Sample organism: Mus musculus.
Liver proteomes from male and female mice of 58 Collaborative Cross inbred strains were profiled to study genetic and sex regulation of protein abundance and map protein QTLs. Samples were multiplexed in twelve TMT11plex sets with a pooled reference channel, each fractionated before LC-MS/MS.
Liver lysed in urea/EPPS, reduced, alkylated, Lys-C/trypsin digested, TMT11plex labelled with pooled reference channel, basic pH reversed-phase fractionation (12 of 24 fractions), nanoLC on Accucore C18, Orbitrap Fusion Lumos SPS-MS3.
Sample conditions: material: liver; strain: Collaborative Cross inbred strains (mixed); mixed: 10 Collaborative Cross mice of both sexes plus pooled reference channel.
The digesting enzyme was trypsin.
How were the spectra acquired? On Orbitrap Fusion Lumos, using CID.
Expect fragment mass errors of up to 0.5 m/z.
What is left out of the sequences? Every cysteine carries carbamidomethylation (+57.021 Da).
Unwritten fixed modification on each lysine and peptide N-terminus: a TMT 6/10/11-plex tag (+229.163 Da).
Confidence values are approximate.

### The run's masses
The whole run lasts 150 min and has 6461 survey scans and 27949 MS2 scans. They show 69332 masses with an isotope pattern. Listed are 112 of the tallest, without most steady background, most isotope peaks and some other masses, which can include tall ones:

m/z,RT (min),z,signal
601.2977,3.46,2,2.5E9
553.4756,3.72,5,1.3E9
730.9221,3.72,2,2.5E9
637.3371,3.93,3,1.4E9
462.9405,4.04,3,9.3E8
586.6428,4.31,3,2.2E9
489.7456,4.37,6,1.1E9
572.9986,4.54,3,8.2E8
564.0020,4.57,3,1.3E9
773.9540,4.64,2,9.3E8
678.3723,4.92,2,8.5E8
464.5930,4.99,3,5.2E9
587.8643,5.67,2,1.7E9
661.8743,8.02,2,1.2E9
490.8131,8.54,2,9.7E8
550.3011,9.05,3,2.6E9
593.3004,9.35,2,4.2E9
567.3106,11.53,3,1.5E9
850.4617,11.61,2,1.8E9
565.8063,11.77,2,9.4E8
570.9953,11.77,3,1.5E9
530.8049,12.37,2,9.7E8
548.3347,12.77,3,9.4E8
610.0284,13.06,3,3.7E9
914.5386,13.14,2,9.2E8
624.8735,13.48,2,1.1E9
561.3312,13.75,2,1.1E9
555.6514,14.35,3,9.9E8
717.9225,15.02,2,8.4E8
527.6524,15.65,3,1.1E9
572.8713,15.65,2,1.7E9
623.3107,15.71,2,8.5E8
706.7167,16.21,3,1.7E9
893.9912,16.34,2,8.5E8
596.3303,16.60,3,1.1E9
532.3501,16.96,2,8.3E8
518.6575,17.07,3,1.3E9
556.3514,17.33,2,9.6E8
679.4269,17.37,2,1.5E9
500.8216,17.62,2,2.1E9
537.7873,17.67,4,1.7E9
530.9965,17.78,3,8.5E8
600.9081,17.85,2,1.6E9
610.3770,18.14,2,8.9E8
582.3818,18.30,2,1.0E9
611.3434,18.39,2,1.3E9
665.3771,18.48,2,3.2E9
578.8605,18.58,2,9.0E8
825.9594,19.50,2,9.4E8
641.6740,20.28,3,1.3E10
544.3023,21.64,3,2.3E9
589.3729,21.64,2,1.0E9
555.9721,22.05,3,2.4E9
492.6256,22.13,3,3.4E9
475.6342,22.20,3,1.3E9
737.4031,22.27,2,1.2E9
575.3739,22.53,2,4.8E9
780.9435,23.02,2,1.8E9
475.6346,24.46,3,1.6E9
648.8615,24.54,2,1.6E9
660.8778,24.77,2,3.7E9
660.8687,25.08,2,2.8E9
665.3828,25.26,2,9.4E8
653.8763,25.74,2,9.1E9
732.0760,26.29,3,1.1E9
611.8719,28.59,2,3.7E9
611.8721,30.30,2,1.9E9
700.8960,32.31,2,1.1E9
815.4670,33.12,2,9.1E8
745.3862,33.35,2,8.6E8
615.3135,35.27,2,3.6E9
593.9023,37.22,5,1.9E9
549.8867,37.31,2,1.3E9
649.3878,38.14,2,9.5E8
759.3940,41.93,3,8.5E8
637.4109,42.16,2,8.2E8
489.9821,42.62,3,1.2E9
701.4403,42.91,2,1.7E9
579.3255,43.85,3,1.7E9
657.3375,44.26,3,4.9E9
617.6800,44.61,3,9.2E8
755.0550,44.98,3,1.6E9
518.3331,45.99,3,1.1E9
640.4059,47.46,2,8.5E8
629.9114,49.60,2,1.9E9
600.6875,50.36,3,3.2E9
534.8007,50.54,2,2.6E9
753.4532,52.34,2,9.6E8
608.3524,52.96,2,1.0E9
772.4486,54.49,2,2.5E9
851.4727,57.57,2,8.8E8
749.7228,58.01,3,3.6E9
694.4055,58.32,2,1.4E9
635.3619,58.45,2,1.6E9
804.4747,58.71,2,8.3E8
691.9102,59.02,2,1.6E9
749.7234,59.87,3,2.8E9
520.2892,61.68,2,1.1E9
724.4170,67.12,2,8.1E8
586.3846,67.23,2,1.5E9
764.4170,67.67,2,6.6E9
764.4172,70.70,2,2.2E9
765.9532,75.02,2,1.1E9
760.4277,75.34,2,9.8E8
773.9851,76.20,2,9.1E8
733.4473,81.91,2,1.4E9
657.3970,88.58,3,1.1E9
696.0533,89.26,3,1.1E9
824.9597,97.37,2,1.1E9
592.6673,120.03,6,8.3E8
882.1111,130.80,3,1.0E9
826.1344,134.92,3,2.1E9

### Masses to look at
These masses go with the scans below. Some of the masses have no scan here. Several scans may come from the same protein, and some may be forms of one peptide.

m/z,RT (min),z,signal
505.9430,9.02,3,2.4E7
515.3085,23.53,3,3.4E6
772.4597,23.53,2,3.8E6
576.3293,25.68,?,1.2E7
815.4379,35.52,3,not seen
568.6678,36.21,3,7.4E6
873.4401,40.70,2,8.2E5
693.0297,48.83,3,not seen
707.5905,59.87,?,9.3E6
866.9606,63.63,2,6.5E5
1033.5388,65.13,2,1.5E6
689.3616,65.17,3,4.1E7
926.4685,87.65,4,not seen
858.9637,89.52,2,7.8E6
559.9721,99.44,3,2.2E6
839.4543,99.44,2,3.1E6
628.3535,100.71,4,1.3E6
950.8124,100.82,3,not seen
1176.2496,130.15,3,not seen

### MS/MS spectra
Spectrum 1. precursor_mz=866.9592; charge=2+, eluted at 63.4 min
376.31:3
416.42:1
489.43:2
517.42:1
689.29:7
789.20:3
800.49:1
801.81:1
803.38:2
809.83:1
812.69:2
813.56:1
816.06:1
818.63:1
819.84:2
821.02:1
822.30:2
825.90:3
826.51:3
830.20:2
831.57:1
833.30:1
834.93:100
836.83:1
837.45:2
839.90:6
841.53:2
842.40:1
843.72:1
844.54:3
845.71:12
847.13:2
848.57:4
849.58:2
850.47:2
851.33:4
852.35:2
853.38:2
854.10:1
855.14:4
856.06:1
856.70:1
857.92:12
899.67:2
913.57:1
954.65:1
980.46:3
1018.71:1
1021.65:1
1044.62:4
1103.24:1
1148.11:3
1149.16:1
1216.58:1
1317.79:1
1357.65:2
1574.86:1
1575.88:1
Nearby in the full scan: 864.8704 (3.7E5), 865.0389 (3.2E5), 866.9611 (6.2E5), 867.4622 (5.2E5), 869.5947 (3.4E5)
Peaks accounted for:
y(1)+ +K	376.31
y(6)+	1044.62
b(4)+	689.29
p-H2O++	857.92
Call: WTGDNM[+15.9949]FFIK 90%
Source protein: Oxidation resistance protein 1 (Oxr1, Q4KMM3)

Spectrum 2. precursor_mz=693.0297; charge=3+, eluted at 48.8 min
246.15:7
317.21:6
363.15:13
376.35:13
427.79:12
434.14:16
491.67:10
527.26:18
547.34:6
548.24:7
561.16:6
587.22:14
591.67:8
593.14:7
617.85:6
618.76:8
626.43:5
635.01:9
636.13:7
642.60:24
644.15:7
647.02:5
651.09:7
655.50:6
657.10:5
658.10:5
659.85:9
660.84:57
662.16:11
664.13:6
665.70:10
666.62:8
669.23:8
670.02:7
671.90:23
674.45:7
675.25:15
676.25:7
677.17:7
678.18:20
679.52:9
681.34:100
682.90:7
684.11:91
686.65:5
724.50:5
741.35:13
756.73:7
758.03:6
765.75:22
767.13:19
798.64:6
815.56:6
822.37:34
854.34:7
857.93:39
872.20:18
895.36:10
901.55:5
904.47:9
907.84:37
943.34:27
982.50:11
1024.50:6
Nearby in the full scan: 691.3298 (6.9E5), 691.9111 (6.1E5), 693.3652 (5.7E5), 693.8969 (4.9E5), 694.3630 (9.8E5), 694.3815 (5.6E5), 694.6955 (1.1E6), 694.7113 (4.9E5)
Peaks accounted for:
y(3)+ +STR	363.15
y(4)+ +A	434.14
y(5)+ +L	547.34
y(7)+ +GY	767.13
y(8)+ +Q	895.36
y(9)+ +E	1024.50
y(10)++ +A	548.24
y(12)++ +LQ	669.23
b(5)+	741.35
b(6)+ +L	854.34
b(7)+ +Q	982.50
b(8)++ +A	527.26
b(11)++ +EQG	684.11
b(12)++ +Y	765.75
b(13)++ +L	822.37
b(14)++ +A	857.93
b(15)++ +S	901.55
y(12)-H2O++	659.85
Call: GPEEVLQAEQGYLASTR 90%
Source protein: 18S rRNA aminocarboxypropyltransferase (Tsr3, Q5HZH2)

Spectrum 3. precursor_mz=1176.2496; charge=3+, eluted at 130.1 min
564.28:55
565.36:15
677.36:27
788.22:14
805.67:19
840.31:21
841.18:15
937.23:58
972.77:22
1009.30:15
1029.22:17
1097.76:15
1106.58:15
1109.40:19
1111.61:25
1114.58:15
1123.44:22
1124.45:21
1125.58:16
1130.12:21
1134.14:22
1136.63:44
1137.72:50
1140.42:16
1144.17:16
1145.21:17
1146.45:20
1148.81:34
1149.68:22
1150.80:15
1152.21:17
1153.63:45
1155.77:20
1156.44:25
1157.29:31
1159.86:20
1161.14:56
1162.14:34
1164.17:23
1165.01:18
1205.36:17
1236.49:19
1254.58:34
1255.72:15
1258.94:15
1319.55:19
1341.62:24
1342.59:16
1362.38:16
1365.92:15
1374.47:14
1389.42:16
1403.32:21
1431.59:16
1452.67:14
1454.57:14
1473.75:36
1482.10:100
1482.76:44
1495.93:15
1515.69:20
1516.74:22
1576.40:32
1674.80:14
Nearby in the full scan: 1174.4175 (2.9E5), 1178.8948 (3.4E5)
Peaks accounted for:
y(3)+ +GMK	564.28
y(4)+ +I	677.36
y(8)+	1123.44
y(9)+ +M	1254.58
y(10)+ +S	1341.62
y(20)++	1161.14
b(5)+	840.31
b(8)+ +SYD	1205.36
b(9)+ +N	1319.55
b(11)+ +PV	1515.69
b(15)++	937.23
b(17)++ +AI	1029.22
b(19)++ +QS	1136.63
b(21)++ +MN	1258.94
b(25)++	1482.10
y(11)-NH3+	1452.67
y(20)-H2O++	1152.21
y(3)+ isotope	565.36
y(9)+ isotope	1255.72
y(10)+ isotope	1342.59
b(11)+ isotope	1516.74
Call: CFGFVSYDNPVSAQAAIQSMNGFQIGMK via the M+1 peak 75% / CFGFVSYDNPVSAQAAIQSMN[+0.9840]GFQIGMK 10%
Source protein: CUGBP Elav-like family member 1 (Celf1, P28659)

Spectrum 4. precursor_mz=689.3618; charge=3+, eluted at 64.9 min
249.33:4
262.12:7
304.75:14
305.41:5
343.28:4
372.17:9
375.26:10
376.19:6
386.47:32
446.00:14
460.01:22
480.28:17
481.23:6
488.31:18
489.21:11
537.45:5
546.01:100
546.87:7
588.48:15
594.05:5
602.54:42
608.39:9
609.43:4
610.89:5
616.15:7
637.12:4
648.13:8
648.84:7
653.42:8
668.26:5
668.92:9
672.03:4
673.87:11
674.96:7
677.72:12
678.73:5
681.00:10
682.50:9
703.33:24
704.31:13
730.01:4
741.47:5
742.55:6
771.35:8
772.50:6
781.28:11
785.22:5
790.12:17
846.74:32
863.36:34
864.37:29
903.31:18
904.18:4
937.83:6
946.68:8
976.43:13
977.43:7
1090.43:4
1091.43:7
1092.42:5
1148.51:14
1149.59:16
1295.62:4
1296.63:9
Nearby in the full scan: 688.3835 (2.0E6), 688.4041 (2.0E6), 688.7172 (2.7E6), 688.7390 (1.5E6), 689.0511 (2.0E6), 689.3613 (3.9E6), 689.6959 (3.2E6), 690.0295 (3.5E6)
Peaks accounted for:
y(2)+ +SR	262.12
y(3)+ +L	375.26
y(4)+ +L	488.31
y(6)+ +SQ	703.33
y(7)+ +C	863.36
y(8)+ +L	976.43
y(9)+ +D	1091.43
y(10)+ +G	1148.51
y(11)+ +F	1295.62
y(11)++	648.13
y(12)++ +Y	730.01
b(1)+ +I	343.28
b(2)+ +H	480.28
b(3)+ +Q	608.39
b(3)++	304.75
b(4)+ +Y	771.35
b(4)++	386.47
b(5)++ +F	460.01
b(7)+ +GD	1090.43
b(8)++ +L	602.54
b(9)++ +C	682.50
b(11)++ +SQ	790.12
b(12)++ +L	846.74
b(13)++ +L	903.31
b(14)++ +S	946.68
b(7)++ or y(9)++	546.01
b(11)-NH3++ or b(11)-H2O++	781.28
b(2)+ isotope	481.23
b(3)+ isotope	609.43
y(6)+ isotope	704.31
y(8)+ isotope	977.43
y(9)+ isotope	1092.42
Call: IHQYFGDLCSQLLSR 99%
Source protein: UDP-glucuronosyltransferase 3A2 (Ugt3a2, Q8JZZ0)

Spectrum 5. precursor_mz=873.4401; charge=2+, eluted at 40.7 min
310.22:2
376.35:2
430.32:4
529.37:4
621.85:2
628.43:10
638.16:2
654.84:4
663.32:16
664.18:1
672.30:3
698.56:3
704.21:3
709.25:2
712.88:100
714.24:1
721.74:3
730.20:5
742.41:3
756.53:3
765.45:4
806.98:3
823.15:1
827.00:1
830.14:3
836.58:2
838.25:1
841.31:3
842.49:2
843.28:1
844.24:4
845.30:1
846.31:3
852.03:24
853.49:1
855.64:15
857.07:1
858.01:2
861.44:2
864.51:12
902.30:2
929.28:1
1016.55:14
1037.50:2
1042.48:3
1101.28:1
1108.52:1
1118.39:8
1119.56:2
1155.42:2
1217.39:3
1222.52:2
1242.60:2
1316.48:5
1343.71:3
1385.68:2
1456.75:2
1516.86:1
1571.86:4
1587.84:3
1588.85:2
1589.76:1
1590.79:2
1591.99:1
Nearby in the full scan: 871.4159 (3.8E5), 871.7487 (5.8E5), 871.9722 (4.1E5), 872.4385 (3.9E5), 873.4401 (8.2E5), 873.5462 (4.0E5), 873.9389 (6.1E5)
Peaks accounted for:
y(6)+	704.21
y(11)+	1222.52
y(12)+ +Y	1385.68
b(7)+	1042.48
b(8)+ +I	1155.42
b(11)+ +TAE	1456.75
b(12)+ +D	1571.86
b(5)-NH3+	855.64
p-H2O++	864.51
Call: MYNAYGLITAEDR 90%
Source protein: Lysine-specific demethylase 3B (Kdm3b, Q6ZPY7)

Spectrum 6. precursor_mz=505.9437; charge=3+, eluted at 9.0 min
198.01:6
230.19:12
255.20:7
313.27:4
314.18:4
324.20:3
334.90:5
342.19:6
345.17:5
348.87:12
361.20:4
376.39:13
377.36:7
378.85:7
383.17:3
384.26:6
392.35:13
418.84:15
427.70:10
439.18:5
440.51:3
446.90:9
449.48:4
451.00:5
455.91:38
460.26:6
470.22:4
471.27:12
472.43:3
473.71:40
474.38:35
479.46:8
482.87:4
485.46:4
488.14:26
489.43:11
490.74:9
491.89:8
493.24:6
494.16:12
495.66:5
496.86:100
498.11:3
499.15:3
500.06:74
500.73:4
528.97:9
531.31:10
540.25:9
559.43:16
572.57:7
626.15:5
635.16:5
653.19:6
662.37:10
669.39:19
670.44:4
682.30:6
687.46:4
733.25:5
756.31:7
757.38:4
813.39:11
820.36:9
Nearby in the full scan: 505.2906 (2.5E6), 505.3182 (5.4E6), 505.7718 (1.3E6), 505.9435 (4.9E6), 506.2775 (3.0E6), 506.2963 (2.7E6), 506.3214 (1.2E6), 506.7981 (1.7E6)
Peaks accounted for:
y(3)+ +VSR	361.20
y(4)+ +V	460.26
y(5)+ +A	531.31
y(6)+ +M	662.37
y(7)+ +A	733.25
y(8)+ +S	820.36
y(9)++ +H	479.46
b(1)+ +D	345.17
b(3)+ +TL	559.43
b(4)++ +H	348.87
b(5)++ +S	392.35
b(6)++ +A	427.70
b(7)++ +M	493.24
b(8)++ +A	528.97
b(6)-H2O++	418.84
p-H2O+++	500.06
Call: DTLHSAMAVVSR 99%
Source protein: E3 ubiquitin-protein ligase HECTD1 (Hectd1, Q69ZR2)

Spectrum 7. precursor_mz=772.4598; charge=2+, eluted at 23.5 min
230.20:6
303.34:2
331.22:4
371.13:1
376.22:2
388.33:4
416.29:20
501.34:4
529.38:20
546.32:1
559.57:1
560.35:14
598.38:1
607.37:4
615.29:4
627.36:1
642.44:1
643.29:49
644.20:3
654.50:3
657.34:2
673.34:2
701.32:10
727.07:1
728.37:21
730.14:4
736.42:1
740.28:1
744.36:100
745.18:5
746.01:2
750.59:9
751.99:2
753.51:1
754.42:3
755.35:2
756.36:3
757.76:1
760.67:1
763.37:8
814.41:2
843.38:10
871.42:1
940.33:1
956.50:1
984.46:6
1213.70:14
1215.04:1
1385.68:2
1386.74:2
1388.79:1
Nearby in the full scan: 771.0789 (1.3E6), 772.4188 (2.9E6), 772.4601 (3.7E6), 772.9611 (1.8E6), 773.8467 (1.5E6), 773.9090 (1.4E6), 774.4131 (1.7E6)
Peaks accounted for:
y(1)+ +K	376.22
y(3)+ +PS	560.35
y(6)+ +LGL	843.38
y(10)+	1213.70
y(10)++	607.37
b(1)+ +T	331.22
b(5)+	701.32
b(6)+ +L	814.41
b(7)+ +G	871.42
b(8)+ +L	984.46
p-H2O++	763.37
Call: TPGTDLGLPSK 99%
Source protein: FYVE, RhoGEF and PH domain-containing protein 4 (Fgd4, Q91ZT5)

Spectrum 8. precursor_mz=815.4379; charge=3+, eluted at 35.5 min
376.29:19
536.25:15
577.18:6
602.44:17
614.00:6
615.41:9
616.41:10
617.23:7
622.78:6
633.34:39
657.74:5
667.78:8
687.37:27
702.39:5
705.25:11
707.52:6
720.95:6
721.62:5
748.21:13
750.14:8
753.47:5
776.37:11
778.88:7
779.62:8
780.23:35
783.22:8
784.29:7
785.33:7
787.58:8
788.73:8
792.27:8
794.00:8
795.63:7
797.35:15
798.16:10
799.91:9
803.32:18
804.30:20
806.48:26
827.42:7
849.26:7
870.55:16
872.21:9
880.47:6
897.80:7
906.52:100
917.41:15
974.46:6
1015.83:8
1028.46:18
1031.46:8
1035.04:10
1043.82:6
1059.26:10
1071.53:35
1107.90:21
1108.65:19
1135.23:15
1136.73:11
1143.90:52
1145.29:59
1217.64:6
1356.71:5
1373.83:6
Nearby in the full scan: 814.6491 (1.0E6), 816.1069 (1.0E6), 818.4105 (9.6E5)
Peaks accounted for:
y(1)+ +K	376.29
y(3)+ +QE	633.34
y(4)+ +D	748.21
y(6)+ +PE	974.46
y(7)+ +P	1071.53
y(7)++	536.25
y(9)++ +WR	707.52
y(12)++ +VIN	870.55
y(14)++ +YQ	1015.83
y(15)++ +S	1059.26
b(3)+ +PSY	577.18
b(4)+ +Q	705.25
b(5)+ +V	804.30
b(6)+ +I	917.41
b(7)+ +N	1031.46
b(8)+ +W	1217.64
b(9)+ +R	1373.83
b(13)++	906.52
b(15)++ +QE	1035.04
b(9)++ or b(4)-H2O+	687.37
Call: PSYQVINWRPPEDQEK 99%
Source protein: UDP-glucuronosyltransferase 3A2 (Ugt3a2, Q8JZZ0)

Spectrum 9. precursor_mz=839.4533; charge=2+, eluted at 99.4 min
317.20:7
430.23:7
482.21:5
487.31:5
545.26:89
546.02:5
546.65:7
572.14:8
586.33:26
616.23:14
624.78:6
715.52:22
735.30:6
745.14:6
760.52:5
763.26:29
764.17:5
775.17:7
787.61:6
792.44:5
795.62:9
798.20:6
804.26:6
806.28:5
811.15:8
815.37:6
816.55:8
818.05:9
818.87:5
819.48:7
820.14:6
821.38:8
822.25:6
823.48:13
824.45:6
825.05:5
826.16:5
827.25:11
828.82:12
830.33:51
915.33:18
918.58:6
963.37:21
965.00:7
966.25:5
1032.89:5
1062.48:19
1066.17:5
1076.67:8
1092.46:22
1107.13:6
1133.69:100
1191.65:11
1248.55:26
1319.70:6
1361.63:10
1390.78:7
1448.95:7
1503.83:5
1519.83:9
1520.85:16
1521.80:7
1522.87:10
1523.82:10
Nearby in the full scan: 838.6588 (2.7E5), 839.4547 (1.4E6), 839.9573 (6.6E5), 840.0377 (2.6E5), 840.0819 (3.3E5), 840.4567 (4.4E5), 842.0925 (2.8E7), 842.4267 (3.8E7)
Peaks accounted for:
y(5)+	487.31
y(6)+ +V	586.33
y(7)+ +E	715.52
y(9)+ +AE	915.33
y(10)+ +F	1062.48
y(11)+ +A	1133.69
y(12)++ +D	624.78
y(13)+ +L	1361.63
b(1)+ +S	317.20
b(3)+ +LD	545.26
b(4)+ +A	616.23
b(5)+ +F	763.26
b(7)+ +AE	963.37
b(8)+ +E	1092.46
b(9)+ +V	1191.65
b(11)+ +GA	1319.70
b(12)+ +A	1390.78
b(13)+ +L	1503.83
a(5)+	735.30
y(12)+ or b(10)+	1248.55
p-H2O++	830.33
b(5)+ isotope	764.17
Call: SLDAFAEEVGAALR 99%
Source protein: 18S rRNA aminocarboxypropyltransferase (Tsr3, Q5HZH2)

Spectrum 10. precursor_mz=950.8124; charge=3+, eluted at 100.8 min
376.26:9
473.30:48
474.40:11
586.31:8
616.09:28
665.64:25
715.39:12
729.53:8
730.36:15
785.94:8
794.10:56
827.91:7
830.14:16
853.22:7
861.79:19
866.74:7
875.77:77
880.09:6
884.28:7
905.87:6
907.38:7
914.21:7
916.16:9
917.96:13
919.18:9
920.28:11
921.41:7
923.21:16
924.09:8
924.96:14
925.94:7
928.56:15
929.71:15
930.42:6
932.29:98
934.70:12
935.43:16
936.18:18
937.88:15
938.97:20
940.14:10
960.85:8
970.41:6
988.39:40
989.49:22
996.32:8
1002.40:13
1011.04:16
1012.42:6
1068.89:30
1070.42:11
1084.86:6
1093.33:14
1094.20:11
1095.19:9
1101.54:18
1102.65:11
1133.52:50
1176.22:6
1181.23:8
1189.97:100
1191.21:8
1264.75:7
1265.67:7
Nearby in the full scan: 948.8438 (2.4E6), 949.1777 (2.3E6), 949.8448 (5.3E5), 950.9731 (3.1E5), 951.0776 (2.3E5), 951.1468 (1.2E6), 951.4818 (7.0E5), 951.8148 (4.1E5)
Peaks accounted for:
y(1)+ +K	376.26
y(2)+ +P	473.30
y(3)+ +L	586.31
y(4)+ +E	715.39
y(7)+ +GTD	988.39
y(8)+ +L	1101.54
b(7)+	1093.33
b(9)++ +HV	665.64
b(11)++ +EQ	794.10
b(12)++ +Y	875.77
b(13)++ +L	932.29
b(14)++ +G	960.85
b(15)++ +T	1011.04
b(16)++ +D	1068.89
b(18)++ +EL	1189.97
y(7)-H2O+	970.41
y(2)+ isotope	474.40
y(7)+ isotope	989.49
b(7)+ isotope	1094.20
y(8)+ isotope	1102.65
Call: MGCWSIEHVEQYLGTDELPK 99%
Source protein: E3 ubiquitin-protein ligase HECTD1 (Hectd1, Q69ZR2)

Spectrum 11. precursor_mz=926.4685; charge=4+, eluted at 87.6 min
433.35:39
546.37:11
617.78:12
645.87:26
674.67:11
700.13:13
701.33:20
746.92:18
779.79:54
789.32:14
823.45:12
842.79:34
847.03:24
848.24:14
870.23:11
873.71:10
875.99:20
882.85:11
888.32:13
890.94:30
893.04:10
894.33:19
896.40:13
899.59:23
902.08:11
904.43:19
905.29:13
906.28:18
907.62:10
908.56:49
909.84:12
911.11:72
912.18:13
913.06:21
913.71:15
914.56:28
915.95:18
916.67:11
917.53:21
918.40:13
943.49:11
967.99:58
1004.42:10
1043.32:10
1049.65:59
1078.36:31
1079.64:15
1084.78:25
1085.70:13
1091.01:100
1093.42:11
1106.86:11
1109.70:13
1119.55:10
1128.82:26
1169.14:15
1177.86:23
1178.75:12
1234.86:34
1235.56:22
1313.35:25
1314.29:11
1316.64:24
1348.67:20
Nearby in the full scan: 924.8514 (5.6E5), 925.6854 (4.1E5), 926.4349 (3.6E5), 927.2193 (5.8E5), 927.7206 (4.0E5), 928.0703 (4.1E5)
Peaks accounted for:
y(2)+ +GK	433.35
y(3)+ +L	546.37
y(4)+ +Q	674.67
y(8)+	1177.86
y(9)+ +G	1234.86
y(10)+ +N	1348.67
y(17)++	1079.64
b(14)++	847.03
b(16)++ +EL	967.99
b(17)++ +Y	1049.65
b(18)++ +G	1078.36
b(19)++ +T	1128.82
b(21)++ +VN	1235.56
b(23)++ +GV	1313.35
b(7)-H2O+	907.62
b(7)-NH3+	908.56
y(8)+ isotope	1178.75
Call: NASGQTHYLSLSGFELYGTVNGVCEDQLGK 99%
Source protein: E3 ubiquitin-protein ligase HECTD1 (Hectd1, Q69ZR2)

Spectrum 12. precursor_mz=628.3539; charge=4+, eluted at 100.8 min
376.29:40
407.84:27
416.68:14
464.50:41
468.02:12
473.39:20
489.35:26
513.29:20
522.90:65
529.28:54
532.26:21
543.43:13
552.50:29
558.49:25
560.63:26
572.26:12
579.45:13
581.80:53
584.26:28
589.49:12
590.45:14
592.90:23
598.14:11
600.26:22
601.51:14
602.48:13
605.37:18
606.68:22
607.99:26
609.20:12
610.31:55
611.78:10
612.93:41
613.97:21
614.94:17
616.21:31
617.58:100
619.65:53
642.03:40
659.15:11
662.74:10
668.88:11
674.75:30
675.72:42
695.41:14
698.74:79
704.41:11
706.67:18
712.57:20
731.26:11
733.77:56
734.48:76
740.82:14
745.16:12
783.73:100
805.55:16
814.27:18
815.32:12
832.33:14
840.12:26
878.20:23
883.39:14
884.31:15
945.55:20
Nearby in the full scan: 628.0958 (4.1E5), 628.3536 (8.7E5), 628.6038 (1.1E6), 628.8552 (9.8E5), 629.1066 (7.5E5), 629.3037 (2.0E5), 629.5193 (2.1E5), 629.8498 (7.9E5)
Peaks accounted for:
y(10)++	642.03
y(11)++ +L	698.74
y(12)++ +A	733.77
y(13)++ +V	783.73
y(14)++ +L	840.12
b(5)+	832.33
b(6)+ +L	945.55
b(13)++	878.20
y(13)+++ or b(7)++	522.90
Call: ELCLSLVALCRPLPVTFHR 99%
Source protein: Copper homeostasis protein cutC homolog (Cutc, Q9D8X1)

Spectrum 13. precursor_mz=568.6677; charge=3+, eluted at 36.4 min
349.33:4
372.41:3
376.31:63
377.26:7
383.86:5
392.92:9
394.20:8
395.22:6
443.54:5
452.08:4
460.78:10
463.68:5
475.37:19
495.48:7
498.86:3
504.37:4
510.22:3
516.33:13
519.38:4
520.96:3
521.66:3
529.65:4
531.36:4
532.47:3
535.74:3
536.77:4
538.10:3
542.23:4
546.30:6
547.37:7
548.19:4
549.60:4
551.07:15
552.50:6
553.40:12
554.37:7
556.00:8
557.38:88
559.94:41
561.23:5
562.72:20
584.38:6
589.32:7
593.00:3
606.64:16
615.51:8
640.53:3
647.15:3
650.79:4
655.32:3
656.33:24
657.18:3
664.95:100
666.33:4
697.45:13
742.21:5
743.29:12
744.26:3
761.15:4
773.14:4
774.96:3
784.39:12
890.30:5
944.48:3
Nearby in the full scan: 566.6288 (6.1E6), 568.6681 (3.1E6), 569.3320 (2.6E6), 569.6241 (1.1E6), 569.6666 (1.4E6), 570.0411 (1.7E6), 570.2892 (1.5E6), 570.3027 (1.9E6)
Peaks accounted for:
y(1)+ +K	376.31
y(2)+ +V	475.37
y(3)+ +N	589.32
y(6)++ +CNG	460.78
b(3)+ +LLQ	584.38
b(4)+ +L	697.45
b(5)+ +S	784.39
b(5)++	392.92
b(6)+ +C	944.48
b(10)++	664.95
b(10)-H2O++ or b(10)-NH3++	656.33
p-H2O+++	562.72
y(1)+ isotope	377.26
Call: LLQLSCNGNVK 99%
Source protein: E3 ubiquitin-protein ligase HECTD1 (Hectd1, Q69ZR2)

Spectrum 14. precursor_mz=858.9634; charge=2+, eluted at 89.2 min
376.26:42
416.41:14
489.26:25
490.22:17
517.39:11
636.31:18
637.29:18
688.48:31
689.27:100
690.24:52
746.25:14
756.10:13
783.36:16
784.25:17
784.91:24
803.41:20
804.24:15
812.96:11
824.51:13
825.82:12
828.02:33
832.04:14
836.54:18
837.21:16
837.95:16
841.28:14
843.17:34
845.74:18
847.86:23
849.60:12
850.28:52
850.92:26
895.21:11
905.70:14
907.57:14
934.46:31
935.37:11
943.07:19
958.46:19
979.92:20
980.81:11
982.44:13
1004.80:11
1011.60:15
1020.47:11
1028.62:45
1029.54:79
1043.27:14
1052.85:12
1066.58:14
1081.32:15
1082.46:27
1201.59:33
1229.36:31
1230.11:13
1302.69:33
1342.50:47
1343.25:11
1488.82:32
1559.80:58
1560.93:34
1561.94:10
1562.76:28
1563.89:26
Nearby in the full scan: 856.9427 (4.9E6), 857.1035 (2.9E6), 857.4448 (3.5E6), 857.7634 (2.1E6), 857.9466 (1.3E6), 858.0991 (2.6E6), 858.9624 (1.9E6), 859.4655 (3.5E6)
Against scan 1, this peptide measures about 15.99 Da lighter. Shared peaks include scan 1's b(4)+ and y(1)+. Shifted by that mass: scan 1's y(6)+ to 1028.62.
Peaks accounted for:
y(1)+ +K	376.26
y(3)+ +FI	636.31
y(4)+ +F	783.36
y(6)+ +NM	1028.62
b(2)+ +WT	517.39
b(4)+ +GD	689.27
b(5)+ +N	803.41
b(6)+ +M	934.46
a(2)+ or y(2)+	489.26
p-H2O++	850.28
b(4)+ isotope	690.24
b(6)+ isotope	935.37
Call: WTGDNMFFIK 99%
Source protein: Oxidation resistance protein 1 (Oxr1, Q4KMM3)

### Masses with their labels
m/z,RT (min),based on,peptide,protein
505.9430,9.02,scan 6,DTLHSAMAVVSR,Hectd1
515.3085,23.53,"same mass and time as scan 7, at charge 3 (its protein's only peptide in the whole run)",TPGTDLGLPSK,Fgd4 (rests on one peptide)
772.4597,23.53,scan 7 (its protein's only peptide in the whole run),TPGTDLGLPSK,Fgd4 (rests on one peptide)
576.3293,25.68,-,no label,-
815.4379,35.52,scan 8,PSYQVINWRPPEDQEK,Ugt3a2
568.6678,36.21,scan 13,LLQLSCNGNVK,Hectd1
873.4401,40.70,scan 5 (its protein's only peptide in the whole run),MYNAYGLITAEDR,Kdm3b (rests on one peptide)
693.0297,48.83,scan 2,GPEEVLQAEQGYLASTR,Tsr3
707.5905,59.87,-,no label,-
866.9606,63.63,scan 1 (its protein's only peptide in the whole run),WTGDNM[+15.9949]FFIK,Oxr1 (rests on one peptide)
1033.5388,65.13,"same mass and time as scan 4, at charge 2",IHQYFGDLCSQLLSR,Ugt3a2
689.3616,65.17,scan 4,IHQYFGDLCSQLLSR,Ugt3a2
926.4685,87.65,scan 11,NASGQTHYLSLSGFELYGTVNGVCEDQLGK,Hectd1
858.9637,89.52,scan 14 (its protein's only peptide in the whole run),WTGDNMFFIK,Oxr1 (rests on one peptide)
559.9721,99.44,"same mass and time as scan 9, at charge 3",SLDAFAEEVGAALR,Tsr3
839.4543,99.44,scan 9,SLDAFAEEVGAALR,Tsr3
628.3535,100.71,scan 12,ELCLSLVALCRPLPVTFHR,Cutc
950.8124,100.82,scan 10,MGCWSIEHVEQYLGTDELPK,Hectd1
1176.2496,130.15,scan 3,CFGFVSYDNPVSAQAAIQSMNGFQIGMK via the M+1 peak (modification uncertain),Celf1

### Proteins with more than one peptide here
- Scans 2 and 9: 2 peptides of 18S rRNA aminocarboxypropyltransferase (Tsr3, Q5HZH2). These scans cover residues 24-37 and 210-226 of its 323 residues.
- Scans 4 and 8: 2 peptides of UDP-glucuronosyltransferase 3A2 (Ugt3a2, Q8JZZ0). These scans cover residues 71-86 and 112-126 of its 523 residues.
- Scans 6, 10, 11 and 13: 4 peptides of E3 ubiquitin-protein ligase HECTD1 (Hectd1, Q69ZR2). These scans cover residues 161-172, 1226-1255, 1855-1865 and 1896-1915 of its 2618 residues.